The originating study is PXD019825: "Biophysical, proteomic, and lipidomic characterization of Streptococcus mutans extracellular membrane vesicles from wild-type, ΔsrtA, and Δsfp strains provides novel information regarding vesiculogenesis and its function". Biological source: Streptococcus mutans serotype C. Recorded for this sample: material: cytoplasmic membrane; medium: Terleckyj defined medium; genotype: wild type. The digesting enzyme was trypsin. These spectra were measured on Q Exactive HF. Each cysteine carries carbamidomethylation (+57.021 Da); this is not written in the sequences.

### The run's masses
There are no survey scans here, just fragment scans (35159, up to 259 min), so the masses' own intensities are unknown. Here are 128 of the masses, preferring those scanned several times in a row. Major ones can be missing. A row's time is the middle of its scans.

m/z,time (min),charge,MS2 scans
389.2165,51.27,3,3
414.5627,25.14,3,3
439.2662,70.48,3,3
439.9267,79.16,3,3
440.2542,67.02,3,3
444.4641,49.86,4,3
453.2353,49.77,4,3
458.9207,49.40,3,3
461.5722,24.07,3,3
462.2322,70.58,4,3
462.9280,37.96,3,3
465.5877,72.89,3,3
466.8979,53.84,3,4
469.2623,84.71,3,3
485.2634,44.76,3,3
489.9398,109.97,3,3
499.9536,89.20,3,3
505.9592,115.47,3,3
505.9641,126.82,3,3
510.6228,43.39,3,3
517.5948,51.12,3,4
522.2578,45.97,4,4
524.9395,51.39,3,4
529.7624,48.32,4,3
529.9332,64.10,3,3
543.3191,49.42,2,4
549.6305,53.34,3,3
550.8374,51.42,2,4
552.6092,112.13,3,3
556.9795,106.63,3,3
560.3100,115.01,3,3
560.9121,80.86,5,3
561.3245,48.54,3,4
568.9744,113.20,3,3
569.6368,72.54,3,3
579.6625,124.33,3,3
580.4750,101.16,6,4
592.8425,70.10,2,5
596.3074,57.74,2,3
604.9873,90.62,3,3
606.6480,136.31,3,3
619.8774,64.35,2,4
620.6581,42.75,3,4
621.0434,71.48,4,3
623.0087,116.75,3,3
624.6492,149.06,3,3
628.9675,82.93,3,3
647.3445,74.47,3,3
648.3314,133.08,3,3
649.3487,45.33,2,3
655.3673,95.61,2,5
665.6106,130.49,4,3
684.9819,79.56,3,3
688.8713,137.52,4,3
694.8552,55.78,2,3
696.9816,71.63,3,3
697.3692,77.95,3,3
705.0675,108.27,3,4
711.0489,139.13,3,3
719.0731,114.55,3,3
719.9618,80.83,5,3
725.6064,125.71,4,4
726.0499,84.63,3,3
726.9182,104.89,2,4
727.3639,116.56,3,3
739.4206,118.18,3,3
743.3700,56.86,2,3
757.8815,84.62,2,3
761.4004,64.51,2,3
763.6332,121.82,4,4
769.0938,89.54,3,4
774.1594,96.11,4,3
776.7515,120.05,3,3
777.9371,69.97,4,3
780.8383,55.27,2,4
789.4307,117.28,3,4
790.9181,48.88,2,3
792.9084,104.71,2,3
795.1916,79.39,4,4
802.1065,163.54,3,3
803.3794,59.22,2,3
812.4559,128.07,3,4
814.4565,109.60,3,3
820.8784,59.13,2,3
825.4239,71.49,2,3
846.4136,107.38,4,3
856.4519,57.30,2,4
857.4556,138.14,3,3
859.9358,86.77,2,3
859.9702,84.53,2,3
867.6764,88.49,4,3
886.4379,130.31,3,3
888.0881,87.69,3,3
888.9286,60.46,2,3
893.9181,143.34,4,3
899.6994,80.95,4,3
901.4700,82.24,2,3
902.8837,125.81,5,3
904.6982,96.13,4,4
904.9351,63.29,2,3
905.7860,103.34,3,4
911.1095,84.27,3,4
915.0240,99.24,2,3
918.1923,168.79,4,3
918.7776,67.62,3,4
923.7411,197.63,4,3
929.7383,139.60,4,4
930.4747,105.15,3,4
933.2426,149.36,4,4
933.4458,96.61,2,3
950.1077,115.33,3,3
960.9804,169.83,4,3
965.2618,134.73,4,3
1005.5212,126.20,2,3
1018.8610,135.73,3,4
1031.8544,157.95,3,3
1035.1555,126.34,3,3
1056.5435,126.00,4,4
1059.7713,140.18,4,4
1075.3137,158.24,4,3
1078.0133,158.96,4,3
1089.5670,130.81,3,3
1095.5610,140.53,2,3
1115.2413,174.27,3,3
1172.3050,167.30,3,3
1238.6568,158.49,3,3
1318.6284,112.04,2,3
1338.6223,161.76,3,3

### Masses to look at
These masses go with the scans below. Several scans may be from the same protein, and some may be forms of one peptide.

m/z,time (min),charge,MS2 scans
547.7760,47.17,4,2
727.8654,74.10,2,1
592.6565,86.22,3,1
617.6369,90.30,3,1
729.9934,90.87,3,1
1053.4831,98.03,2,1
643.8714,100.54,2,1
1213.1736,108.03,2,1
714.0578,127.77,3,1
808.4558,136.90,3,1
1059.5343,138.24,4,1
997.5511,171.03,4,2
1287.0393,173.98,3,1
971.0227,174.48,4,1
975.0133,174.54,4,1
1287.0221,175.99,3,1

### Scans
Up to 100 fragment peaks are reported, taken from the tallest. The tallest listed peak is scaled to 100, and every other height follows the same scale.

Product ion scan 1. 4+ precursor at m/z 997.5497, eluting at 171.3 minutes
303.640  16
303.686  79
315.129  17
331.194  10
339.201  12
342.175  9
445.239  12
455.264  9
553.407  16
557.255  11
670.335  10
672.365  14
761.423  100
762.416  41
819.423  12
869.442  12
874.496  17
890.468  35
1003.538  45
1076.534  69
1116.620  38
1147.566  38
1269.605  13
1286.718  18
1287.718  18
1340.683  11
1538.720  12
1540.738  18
Sequence: KVILVGDGAVGSSYAFALVNQGIAQELGIIEIPQLFEK
Match confidence: 0.60
Next best: none found
From: L-lactate dehydrogenase (ldh, P26283), if the peptide is right
Fragment ions: 761.423 -> y6; 874.496 -> y7 +I; 1003.538 -> y8 +E; 1116.620 -> y9 +I; 1286.718 -> y11 +GI; 553.407 -> b5; 339.201 -> int(IPQ); 342.175 -> int(VNQ); 1287.718 -> y11 13C
Looks chimeric with: ANEIELQALTQEIYDLAGEAFNINSPK/3 at m/z 997.84, with 315.129 -> b3; 331.194 -> y3; 445.239 -> y4; 557.255 -> b5; 670.335 -> b6; 672.365 -> y6; 890.468 -> y8; 1076.534 -> y10; 1147.566 -> y11

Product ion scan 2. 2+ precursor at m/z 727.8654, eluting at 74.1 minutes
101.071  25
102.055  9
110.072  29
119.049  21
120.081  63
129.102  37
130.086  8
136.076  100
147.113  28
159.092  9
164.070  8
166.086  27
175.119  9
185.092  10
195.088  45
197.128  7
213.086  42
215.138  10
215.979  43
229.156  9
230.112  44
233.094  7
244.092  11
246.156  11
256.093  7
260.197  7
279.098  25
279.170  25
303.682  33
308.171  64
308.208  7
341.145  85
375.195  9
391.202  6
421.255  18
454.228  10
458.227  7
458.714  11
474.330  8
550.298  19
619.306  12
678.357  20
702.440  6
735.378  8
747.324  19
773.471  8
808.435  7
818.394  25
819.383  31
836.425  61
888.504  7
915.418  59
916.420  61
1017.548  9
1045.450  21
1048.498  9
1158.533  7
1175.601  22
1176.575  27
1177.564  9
Sequence: GHILEQGTPDQLF
Match confidence: 0.99
Next best: none found
From: Amino acid ABC transporter ATP-binding protein (IGS65_005605, A0AAX1K045)
Fragment ions: 166.086 -> y1 +F; 279.170 -> y2 +L; 619.306 -> y5 +PDQ; 195.088 -> b2 +GH; 308.171 -> b3 +I; 421.255 -> b4 +L; 550.298 -> b5 +E; 678.357 -> b6 +Q; 735.378 -> b7 +G; 836.425 -> b8 +T; 1048.498 -> b10 +PD; 1176.575 -> b11 +Q; 808.435 -> a8; 341.145 -> int(PDQ); 454.228 -> int(PDQL); 101.071 -> immonium Q; 102.055 -> immonium E; 110.072 -> immonium H; 120.081 -> immonium F

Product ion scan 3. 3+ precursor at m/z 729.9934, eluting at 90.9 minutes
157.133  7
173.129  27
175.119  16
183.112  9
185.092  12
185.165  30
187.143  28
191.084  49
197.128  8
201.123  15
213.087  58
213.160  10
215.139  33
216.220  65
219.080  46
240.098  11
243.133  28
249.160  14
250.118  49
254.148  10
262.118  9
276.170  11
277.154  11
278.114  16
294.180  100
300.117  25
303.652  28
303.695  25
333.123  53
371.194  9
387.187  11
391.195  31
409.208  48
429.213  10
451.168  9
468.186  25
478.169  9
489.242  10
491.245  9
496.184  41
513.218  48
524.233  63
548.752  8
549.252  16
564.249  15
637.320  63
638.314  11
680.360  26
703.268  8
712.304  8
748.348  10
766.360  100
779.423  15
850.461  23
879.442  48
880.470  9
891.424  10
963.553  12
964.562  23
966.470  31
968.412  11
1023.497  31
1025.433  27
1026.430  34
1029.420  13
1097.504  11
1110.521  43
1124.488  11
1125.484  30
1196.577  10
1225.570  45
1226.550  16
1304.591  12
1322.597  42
Sequence: SMNYLEQPDSGSIEIDDFK
Match confidence: 0.99
Next best: none found
From: Amino acid ABC transporter ATP-binding protein (IGS65_005605, A0AAX1K045)
Fragment ions: 294.180 -> y2 +FK; 409.208 -> y3 +D; 524.233 -> y4 +D; 637.320 -> y5 +I; 766.360 -> y6 +E; 879.442 -> y7 +I; 966.470 -> y8 +S; 1023.497 -> y9 +G; 1110.521 -> y10 +S; 1225.570 -> y11 +D; 1322.597 -> y12 +P; 219.080 -> b2 +SM; 333.123 -> b3 +N; 496.184 -> b4 +Y; 276.170 -> y2-H2O; 277.154 -> y2-NH3; 391.195 -> y3-H2O; 748.348 -> y6-H2O; 1304.591 -> y12-H2O; 478.169 -> b4-H2O; 191.084 -> a2; 173.129 -> int(SI-CO); 183.112 -> int(SI-H2O); 185.092 -> int(PD-CO); 201.123 -> int(SI); 213.087 -> int(PD); 215.139 -> int(LE-CO); 243.133 -> int(LE); 250.118 -> int(NY-CO); 278.114 -> int(NY); 300.117 -> int(PDS); 371.194 -> int(LEQ); 387.187 -> int(GSIE)

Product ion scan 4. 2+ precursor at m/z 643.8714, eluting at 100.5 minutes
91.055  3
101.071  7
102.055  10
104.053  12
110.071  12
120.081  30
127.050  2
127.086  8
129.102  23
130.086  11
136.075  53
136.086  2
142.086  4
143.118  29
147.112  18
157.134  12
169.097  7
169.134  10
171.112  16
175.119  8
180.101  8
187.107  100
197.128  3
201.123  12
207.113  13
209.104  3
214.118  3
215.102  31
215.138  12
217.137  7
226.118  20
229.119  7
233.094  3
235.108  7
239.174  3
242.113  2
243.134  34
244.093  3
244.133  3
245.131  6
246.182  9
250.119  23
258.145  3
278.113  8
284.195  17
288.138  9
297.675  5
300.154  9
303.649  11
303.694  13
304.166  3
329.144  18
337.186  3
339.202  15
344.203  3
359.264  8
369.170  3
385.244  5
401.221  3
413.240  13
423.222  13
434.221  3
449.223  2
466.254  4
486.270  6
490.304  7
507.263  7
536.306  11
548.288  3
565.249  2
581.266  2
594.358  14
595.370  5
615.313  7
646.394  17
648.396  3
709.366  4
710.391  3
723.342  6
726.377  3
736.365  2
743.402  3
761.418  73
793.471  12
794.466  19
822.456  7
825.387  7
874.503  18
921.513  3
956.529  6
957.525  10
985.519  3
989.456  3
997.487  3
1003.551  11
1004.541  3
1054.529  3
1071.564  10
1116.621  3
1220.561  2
Sequence: GIIEIPQLFEK
Match confidence: 0.99
Next best: none found
From: L-lactate dehydrogenase (ldh, P26283)
Fragment ions: 147.112 -> y1 +K; 423.222 -> y3 +FE; 536.306 -> y4 +L; 761.418 -> y6 +PQ; 874.503 -> y7 +I; 1003.551 -> y8 +E; 1116.621 -> y9 +I; 171.112 -> b2 +GI; 284.195 -> b3 +I; 413.240 -> b4 +E; 129.102 -> y1-H2O; 130.086 -> y1-NH3; 258.145 -> y2-H2O; 743.402 -> y6-H2O; 143.118 -> a2; 385.244 -> a4; 339.202 -> int(IPQ); 486.270 -> int(PQLF); 615.313 -> int(PQLFE); 101.071 -> immonium Q; 102.055 -> immonium E; 120.081 -> immonium F

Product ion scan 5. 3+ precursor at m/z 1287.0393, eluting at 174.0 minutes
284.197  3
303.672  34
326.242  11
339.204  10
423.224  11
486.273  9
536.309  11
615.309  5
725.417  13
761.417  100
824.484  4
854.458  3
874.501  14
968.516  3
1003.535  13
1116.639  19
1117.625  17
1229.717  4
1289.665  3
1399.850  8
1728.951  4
Against scan 4, the neutral mass is about 2572.37 Da heavier. The peaks in common include that scan's y3, y4, y6, y7, y8 and y9.
Sequence: VILVGDGAVGSSYAFALVNQGIAQELGIIEIPQLFEK
Match confidence: 0.90
Next best: none found
From: L-lactate dehydrogenase (ldh, P26283)
Fragment ions: 423.224 -> y3 +FEK; 536.309 -> y4 +L; 761.417 -> y6 +PQ; 874.501 -> y7 +I; 1003.535 -> y8 +E; 1116.639 -> y9 +I; 1229.717 -> y10 +I; 326.242 -> b3 +VIL; 725.417 -> b8; 824.484 -> b9 +V; 1289.665 -> b14; 284.197 -> int(ALV); 339.204 -> int(IPQ); 486.273 -> int(PQLF); 615.309 -> int(PQLFE)

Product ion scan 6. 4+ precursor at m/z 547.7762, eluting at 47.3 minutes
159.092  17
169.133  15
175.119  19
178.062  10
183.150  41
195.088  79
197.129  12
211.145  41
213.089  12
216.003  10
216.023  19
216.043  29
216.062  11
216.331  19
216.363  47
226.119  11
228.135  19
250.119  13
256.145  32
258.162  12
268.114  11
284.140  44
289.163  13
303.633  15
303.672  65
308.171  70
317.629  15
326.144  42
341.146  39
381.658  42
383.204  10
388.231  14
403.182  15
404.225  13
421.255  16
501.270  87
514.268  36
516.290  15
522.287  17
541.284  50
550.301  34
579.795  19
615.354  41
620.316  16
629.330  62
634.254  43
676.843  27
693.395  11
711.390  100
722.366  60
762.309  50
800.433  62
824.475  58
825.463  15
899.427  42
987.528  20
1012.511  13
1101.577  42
Compared with scan 2, the neutral mass is about 733.36 Da heavier. Recurring here: that scan's b2, b3, b4 and b5. Moved by the same mass: scan 2's y1 to 899.427 (y7 here), y2 to 1012.511 (y8 here).
Sequence: GHILEQGTPDQLFNHPQEK
Match confidence: 0.90
Next best: none found
From: Amino acid ABC transporter ATP-binding protein (IGS65_005605, A0AAX1K045)
Fragment ions: 501.270 -> y4; 899.427 -> y7 +FNH; 1012.511 -> y8 +L; 676.843 -> y11 2+ +PDQ; 195.088 -> b2 +GH; 308.171 -> b3 +I; 421.255 -> b4 +L; 550.301 -> b5 +E; 620.316 -> y5-H2O; 341.146 -> int(PDQ)

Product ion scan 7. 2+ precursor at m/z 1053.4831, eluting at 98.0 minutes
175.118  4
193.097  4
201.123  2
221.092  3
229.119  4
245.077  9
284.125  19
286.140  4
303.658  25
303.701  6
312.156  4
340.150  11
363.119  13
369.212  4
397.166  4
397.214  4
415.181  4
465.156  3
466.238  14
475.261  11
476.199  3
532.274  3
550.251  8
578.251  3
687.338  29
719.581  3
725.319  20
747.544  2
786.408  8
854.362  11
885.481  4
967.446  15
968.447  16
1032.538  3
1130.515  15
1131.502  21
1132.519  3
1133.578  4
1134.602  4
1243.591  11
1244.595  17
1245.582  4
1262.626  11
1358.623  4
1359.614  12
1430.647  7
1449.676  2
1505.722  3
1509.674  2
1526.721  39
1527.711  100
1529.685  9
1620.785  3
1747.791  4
Sequence: not identified
A peptide near this m/z would explain some peaks: EDLGYPADLYLEGSDQYR/2 at m/z 1052.48, with 175.118 -> y1; 245.077 -> b2; 415.181 -> b4; 466.238 -> y3; 725.319 -> y6; 854.362 -> y7; 967.446 -> y8; 1130.515 -> y9; 1243.591 -> y10; 1358.623 -> y11; 1526.721 -> y13

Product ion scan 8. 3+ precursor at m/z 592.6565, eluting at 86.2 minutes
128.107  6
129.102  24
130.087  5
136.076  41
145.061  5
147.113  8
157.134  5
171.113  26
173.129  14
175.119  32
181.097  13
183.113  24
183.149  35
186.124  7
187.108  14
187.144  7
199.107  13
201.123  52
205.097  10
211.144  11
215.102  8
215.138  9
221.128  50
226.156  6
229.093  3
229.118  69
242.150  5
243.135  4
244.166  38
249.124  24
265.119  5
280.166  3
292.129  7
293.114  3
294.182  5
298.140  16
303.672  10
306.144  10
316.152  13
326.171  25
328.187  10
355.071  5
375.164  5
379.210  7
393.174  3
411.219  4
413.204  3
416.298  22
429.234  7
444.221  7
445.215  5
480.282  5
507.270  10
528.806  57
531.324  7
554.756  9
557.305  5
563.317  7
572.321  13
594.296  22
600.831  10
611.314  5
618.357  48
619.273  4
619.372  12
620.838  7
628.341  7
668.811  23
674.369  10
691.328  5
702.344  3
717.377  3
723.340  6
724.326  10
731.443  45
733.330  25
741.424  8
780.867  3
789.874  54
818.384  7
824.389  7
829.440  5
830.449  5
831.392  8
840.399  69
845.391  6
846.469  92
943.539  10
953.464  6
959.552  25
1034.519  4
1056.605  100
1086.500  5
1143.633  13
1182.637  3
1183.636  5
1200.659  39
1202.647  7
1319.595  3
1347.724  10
Sequence: LDSIFRELNLM[Oxidation]GVPR
Match confidence: 0.80
Next best: none found
From: Coenzyme PQQ synthesis protein (SMU_1508c, Q8DT69), if the peptide is right
Fragment ions: 175.119 -> y1 +R; 186.124 -> y3 2+ +VP; 1200.659 -> y10; 600.831 -> y10 2+; 1347.724 -> y11 +F; 674.369 -> y11 2+; 229.118 -> b2 +LD; 316.152 -> b3 +S; 429.234 -> b4 +I; 1182.637 -> y10-H2O; 298.140 -> b3-H2O; 411.219 -> b4-H2O; 1183.636 -> b10-H2O; 201.123 -> a2
Looks chimeric with: KSNNLALYEIGKVFEQTADPK/4 at m/z 592.07, with 147.113 -> y1; 244.166 -> y2; 444.221 -> b4; 557.305 -> b5; 628.341 -> b6; 741.424 -> b7; 1034.519 -> y9

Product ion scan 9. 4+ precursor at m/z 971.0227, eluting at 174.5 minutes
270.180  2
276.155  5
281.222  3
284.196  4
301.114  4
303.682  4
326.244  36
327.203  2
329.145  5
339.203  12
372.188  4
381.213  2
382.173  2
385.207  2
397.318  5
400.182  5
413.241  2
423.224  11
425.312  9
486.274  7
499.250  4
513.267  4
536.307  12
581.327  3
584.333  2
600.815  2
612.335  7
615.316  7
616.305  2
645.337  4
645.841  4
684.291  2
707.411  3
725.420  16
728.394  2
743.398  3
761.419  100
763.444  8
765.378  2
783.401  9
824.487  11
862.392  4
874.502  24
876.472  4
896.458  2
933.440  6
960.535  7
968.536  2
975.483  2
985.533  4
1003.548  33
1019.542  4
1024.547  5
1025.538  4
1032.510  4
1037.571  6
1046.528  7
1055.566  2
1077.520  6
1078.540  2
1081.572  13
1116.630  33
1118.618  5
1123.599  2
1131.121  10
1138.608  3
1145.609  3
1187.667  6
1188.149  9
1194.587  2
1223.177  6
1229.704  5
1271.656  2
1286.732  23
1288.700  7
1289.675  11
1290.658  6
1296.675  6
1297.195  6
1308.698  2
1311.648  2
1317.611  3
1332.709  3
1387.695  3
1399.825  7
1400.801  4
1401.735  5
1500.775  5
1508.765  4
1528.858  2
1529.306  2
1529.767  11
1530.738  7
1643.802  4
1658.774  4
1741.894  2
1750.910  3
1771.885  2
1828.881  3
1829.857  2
Sequence: no reliable match

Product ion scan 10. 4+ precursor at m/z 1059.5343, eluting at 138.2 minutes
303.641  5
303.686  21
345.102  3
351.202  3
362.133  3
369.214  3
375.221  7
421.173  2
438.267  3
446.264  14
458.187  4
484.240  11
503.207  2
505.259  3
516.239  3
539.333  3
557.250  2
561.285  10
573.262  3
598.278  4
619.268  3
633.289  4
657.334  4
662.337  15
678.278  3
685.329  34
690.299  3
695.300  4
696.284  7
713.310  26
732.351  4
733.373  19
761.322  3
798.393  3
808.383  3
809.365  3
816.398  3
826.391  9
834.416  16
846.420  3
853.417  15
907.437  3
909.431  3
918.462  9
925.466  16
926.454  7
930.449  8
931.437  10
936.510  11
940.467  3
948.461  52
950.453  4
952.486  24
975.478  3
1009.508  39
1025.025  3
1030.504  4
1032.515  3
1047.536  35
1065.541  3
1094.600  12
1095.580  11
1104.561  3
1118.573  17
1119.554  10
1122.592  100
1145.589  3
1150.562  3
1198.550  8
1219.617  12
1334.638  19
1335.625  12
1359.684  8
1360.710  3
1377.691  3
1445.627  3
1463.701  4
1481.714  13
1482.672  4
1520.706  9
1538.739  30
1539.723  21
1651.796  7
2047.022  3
Sequence: not identified

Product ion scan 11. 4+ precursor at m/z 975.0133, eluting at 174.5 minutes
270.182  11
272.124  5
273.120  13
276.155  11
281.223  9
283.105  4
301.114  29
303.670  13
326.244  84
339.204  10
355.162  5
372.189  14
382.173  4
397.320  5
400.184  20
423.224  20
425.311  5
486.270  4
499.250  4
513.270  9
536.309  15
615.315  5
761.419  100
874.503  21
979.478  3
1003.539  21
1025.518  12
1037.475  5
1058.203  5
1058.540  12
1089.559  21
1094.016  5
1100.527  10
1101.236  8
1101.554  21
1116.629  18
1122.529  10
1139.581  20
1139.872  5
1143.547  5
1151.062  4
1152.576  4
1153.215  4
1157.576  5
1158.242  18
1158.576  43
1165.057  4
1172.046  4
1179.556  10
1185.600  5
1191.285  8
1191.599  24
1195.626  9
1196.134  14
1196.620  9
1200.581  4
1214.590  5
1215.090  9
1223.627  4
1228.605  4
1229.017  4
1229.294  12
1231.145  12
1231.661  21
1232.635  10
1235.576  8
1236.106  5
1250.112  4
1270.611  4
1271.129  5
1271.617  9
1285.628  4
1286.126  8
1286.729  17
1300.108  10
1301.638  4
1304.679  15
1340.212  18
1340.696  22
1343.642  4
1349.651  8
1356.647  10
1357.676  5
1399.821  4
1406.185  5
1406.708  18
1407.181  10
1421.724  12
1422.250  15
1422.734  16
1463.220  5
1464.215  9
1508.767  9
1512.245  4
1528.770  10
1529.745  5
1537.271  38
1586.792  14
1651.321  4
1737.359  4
Relative to scan 5, this peptide measures about 37.93 Da heavier. Recurring here: scan 5's b3, y3, y4, y6, y7, y8 and y9.
Sequence: VILVGDGAVGSSYAFALVNQGIAQELGIIEIPQLFEK and a calcium ion in place of two protons (+37.947 Da), position not fixed by the fragments
Match confidence: 0.90
Next best: none found
From: L-lactate dehydrogenase (ldh, P26283)
Fragment ions: 276.155 -> y2 +EK; 423.224 -> y3 +F; 536.309 -> y4 +L; 761.419 -> y6 +PQ; 874.503 -> y7 +I; 1003.539 -> y8 +E; 1116.629 -> y9 +I; 1286.729 -> y11 +GI; 1399.821 -> y12 +L; 1089.559 -> y19 2+; 1195.626 -> y21 2+ +LV; 1231.145 -> y22 2+ +A; 1304.679 -> y23 2+ +F; 1340.212 -> y24 2+ +A; 1421.724 -> y25 2+ +Y; 1508.767 -> y27 2+ +SS; 1537.271 -> y28 2+ +G; 1586.792 -> y29 2+ +V; 326.244 -> b3 +VIL; 425.311 -> b4 +V; 1528.770 -> y28-NH3 2+; 397.320 -> a4; 270.182 -> int(LVG); 272.124 -> int(VGD); 301.114 -> int(GDGA); 339.204 -> int(IPQ); 382.173 -> int(YAF); 486.270 -> int(PQLF); 615.315 -> int(PQLFE); 1196.134 -> y21 2+ 13C

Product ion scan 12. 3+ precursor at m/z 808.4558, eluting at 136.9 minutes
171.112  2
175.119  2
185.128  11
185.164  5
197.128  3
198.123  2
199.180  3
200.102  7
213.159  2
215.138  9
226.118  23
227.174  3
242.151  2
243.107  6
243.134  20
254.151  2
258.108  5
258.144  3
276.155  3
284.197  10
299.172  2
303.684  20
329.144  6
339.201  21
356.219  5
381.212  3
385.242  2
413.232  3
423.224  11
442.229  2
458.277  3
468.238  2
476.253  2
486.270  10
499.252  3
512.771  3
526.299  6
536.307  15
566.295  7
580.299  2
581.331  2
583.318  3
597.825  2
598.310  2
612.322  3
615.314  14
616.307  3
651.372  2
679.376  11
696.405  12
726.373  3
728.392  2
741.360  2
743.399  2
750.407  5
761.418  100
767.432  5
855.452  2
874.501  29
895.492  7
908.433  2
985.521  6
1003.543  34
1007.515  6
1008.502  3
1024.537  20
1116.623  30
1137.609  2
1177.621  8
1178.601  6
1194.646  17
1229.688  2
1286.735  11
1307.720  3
Relative to scan 4, this peptide measures about 1136.62 Da heavier. The peaks in common include that scan's y3, y4, y6, y7, y8 and y9. Shifted by that mass: scan 4's b2 to 1307.720 (b13 here).
Sequence: ALVNQGIAQELGIIEIPQLFEK
Match confidence: 0.99
Next best: none found
From: L-lactate dehydrogenase (ldh, P26283)
Fragment ions: 276.155 -> y2 +EK; 423.224 -> y3 +F; 536.307 -> y4 +L; 761.418 -> y6 +PQ; 381.212 -> y6 2+; 874.501 -> y7 +I; 1003.543 -> y8 +E; 1116.623 -> y9 +I; 1286.735 -> y11 +GI; 185.128 -> b2 +AL; 284.197 -> b3 +V; 526.299 -> b5 +NQ; 583.318 -> b6 +G; 696.405 -> b7 +I; 767.432 -> b8 +A; 895.492 -> b9 +Q; 1024.537 -> b10 +E; 1137.609 -> b11 +L; 1194.646 -> b12 +G; 1307.720 -> b13 +I; 258.144 -> y2-H2O; 743.399 -> y6-H2O; 985.521 -> y8-H2O; 566.295 -> b6-NH3; 679.376 -> b7-NH3; 750.407 -> b8-NH3; 1007.515 -> b10-NH3; 1177.621 -> b12-NH3; 171.112 -> int(GI); 185.164 -> int(LV-CO); 198.123 -> int(PQ-CO); 199.180 -> int(II-CO); 200.102 -> int(AQ); 213.159 -> int(LV); 215.138 -> int(EL-CO); 226.118 -> int(PQ); 227.174 -> int(II); 242.151 -> int(QL); 243.107 -> int(NQ); 243.134 -> int(EL); 258.108 -> int(QE); 299.172 -> int(QGI); 329.144 -> int(AQE); 339.201 -> int(IPQ); 356.219 -> int(IIE); 442.229 -> int(IAQE); 486.270 -> int(PQLF); 615.314 -> int(PQLFE)

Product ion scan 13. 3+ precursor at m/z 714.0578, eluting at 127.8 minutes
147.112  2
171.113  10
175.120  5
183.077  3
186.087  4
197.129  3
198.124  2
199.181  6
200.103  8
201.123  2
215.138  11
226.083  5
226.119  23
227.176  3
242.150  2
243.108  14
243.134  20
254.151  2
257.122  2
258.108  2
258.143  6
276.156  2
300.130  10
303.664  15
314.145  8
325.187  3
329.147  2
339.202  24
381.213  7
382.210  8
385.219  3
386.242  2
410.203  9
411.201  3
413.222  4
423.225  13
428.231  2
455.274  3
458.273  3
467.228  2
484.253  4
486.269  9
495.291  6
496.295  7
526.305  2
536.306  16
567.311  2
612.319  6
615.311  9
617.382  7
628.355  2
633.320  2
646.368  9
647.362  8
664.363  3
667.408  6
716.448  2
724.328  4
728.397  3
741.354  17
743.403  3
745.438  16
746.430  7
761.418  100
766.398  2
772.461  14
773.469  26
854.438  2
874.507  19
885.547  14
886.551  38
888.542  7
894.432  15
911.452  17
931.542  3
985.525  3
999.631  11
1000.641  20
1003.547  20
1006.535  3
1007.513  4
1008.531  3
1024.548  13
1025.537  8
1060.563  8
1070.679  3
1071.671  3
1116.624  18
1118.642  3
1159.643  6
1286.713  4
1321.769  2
Relative to scan 12, this peptide measures about 283.19 Da lighter. Shared peaks include scan 12's y3, y4, y6, y6 2+, y7, y8, y9 and y11. Moved by the same mass: that scan's b5 to 243.108 (b2 here), b6 to 300.130 (b3 here), b7 to 413.222 (b4 here), b10 to 741.354 (b7 here), b12 to 911.452 (b9 here).
Sequence: NQGIAQELGIIEIPQLFEK
Match confidence: 0.99
Next best: none found
From: L-lactate dehydrogenase (ldh, P26283)
Fragment ions: 147.112 -> y1 +K; 276.156 -> y2 +E; 423.225 -> y3 +F; 536.306 -> y4 +L; 664.363 -> y5 +Q; 761.418 -> y6 +P; 381.213 -> y6 2+; 874.507 -> y7 +I; 1003.547 -> y8 +E; 1116.624 -> y9 +I; 1286.713 -> y11 +GI; 243.108 -> b2 +NQ; 300.130 -> b3 +G; 413.222 -> b4 +I; 484.253 -> b5 +A; 612.319 -> b6 +Q; 741.354 -> b7 +E; 854.438 -> b8 +L; 911.452 -> b9 +G; 1024.548 -> b10 +I; 258.143 -> y2-H2O; 646.368 -> y5-H2O; 743.403 -> y6-H2O; 985.525 -> y8-H2O; 226.083 -> b2-NH3; 467.228 -> b5-NH3; 724.328 -> b7-NH3; 894.432 -> b9-NH3; 1006.535 -> b10-H2O; 1007.513 -> b10-NH3; 385.219 -> a4; 171.113 -> int(GI); 186.087 -> int(QG); 198.124 -> int(PQ-CO); 199.181 -> int(II-CO); 200.103 -> int(AQ); 215.138 -> int(EL-CO); 226.119 -> int(PQ); 227.176 -> int(II); 242.150 -> int(QL); 243.134 -> int(EL); 258.108 -> int(QE); 329.147 -> int(AQE); 339.202 -> int(IPQ); 486.269 -> int(PQLF); 615.311 -> int(PQLFE)

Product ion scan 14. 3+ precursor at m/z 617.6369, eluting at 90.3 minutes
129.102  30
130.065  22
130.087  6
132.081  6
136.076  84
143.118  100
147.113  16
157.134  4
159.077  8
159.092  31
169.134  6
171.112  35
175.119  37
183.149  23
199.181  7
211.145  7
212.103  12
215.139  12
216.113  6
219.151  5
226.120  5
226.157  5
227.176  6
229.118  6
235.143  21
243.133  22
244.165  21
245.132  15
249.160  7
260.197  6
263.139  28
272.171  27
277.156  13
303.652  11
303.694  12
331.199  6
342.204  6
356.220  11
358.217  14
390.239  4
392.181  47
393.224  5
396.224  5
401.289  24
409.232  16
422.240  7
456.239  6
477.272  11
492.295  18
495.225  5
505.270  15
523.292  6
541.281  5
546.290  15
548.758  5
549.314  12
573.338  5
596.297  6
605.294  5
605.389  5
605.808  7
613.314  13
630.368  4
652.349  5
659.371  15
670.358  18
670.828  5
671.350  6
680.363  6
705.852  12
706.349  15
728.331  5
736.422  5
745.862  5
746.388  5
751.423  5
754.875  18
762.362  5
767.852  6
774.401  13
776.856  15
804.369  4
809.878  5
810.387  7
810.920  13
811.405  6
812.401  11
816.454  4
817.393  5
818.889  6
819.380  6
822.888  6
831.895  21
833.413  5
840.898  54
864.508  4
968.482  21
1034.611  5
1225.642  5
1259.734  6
Sequence: unknown

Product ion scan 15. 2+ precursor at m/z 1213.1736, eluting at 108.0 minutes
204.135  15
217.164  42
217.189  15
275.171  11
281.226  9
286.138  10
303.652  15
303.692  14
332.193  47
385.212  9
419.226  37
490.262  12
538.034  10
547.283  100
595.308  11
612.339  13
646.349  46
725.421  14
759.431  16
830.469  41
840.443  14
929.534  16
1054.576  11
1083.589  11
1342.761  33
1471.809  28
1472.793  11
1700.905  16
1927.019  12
Sequence: VLDGLNLDIEKGEVVALVGASGAGK at M+1
Match confidence: 0.99
Next best: none found
From: Amino acid ABC transporter ATP-binding protein (IGS65_005605, A0AAX1K045)
Fragment ions: 204.135 -> y2 +GK; 275.171 -> y3 +A; 332.193 -> y4 +G; 419.226 -> y5 +S; 490.262 -> y6 +A; 547.283 -> y7 +G; 646.349 -> y8 +V; 759.431 -> y9 +L; 830.469 -> y10 +A; 929.534 -> y11 +V; 1342.761 -> y15; 1471.809 -> y16 +E; 1927.019 -> y20; 385.212 -> b4; 612.339 -> b6 +LN; 725.421 -> b7 +L; 840.443 -> b8 +D; 595.308 -> b6-NH3; 286.138 -> int(LDG)

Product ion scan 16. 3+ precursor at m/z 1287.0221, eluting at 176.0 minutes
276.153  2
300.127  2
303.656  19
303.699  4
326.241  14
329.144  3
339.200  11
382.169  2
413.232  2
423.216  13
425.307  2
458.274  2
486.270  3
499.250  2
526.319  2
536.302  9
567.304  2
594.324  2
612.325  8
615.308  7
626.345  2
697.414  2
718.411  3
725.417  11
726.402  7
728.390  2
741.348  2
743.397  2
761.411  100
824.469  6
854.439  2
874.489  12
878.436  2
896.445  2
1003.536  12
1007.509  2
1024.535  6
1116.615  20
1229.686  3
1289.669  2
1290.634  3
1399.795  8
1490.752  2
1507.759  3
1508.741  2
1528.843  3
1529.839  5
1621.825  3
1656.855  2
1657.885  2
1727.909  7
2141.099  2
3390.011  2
Same precursor as scan 5, but 2 min later. Shared peaks include scan 5's b9, b14, y3, y4, y6, y7, y8 and y9.
Sequence: VILVGDGAVGSSYAFALVNQGIAQELGIIEIPQLFEK
Match confidence: 0.90
Next best: none found
From: L-lactate dehydrogenase (ldh, P26283)
Fragment ions: 276.153 -> y2 +EK; 423.216 -> y3 +F; 536.302 -> y4 +L; 761.411 -> y6 +PQ; 874.489 -> y7 +I; 1003.536 -> y8 +E; 1116.615 -> y9 +I; 1229.686 -> y10 +I; 1399.795 -> y12 +LG; 1528.843 -> y13 +E; 326.241 -> b3 +VIL; 425.307 -> b4 +V; 725.417 -> b8; 824.469 -> b9 +V; 1289.669 -> b14; 1507.759 -> b16 +FA; 743.397 -> y6-H2O; 697.414 -> a8; 300.127 -> int(NQG); 329.144 -> int(AQE); 339.200 -> int(IPQ); 382.169 -> int(YAF); 413.232 -> int(ELGI); 615.308 -> int(PQLFE)

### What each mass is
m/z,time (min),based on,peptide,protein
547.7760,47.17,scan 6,GHILEQGTPDQLFNHPQEK,Amino acid ABC transporter ATP-binding protein (A0AAX1K045)
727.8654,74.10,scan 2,GHILEQGTPDQLF,Amino acid ABC transporter ATP-binding protein (A0AAX1K045)
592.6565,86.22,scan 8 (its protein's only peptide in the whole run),LDSIFRELNLM[Oxidation]GVPR (uncertain),"Coenzyme PQQ synthesis protein (Q8DT69), if the peptide is right (rests on one peptide)"
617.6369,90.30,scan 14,no label,-
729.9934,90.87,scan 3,SMNYLEQPDSGSIEIDDFK,Amino acid ABC transporter ATP-binding protein (A0AAX1K045)
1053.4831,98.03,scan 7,no label,-
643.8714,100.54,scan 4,GIIEIPQLFEK,ldh
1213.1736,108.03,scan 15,VLDGLNLDIEKGEVVALVGASGAGK at M+1,Amino acid ABC transporter ATP-binding protein (A0AAX1K045)
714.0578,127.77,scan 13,NQGIAQELGIIEIPQLFEK,ldh
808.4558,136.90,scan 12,ALVNQGIAQELGIIEIPQLFEK,ldh
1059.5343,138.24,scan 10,no label,-
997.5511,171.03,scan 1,KVILVGDGAVGSSYAFALVNQGIAQELGIIEIPQLFEK (uncertain),"ldh, if the peptide is right"
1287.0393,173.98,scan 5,VILVGDGAVGSSYAFALVNQGIAQELGIIEIPQLFEK,ldh
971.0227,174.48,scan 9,no label,-
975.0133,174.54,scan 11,"VILVGDGAVGSSYAFALVNQGIAQELGIIEIPQLFEK and a calcium ion in place of two protons (+37.947 Da), position not fixed by the fragments",ldh
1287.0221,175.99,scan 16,VILVGDGAVGSSYAFALVNQGIAQELGIIEIPQLFEK,ldh

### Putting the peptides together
- Scans 2, 3, 6 and 15: 4 peptides of Amino acid ABC transporter ATP-binding protein (IGS65_005605, A0AAX1K045). These scans cover residues 16-40, 46-64 and 215-233 of its 247 residues.
- Scans 4, 5, 11, 12, 13 and 16: 4 peptides of L-lactate dehydrogenase (ldh, P26283). These scans cover residues 10-46 of its 328 residues. Scan 1 may belong here too.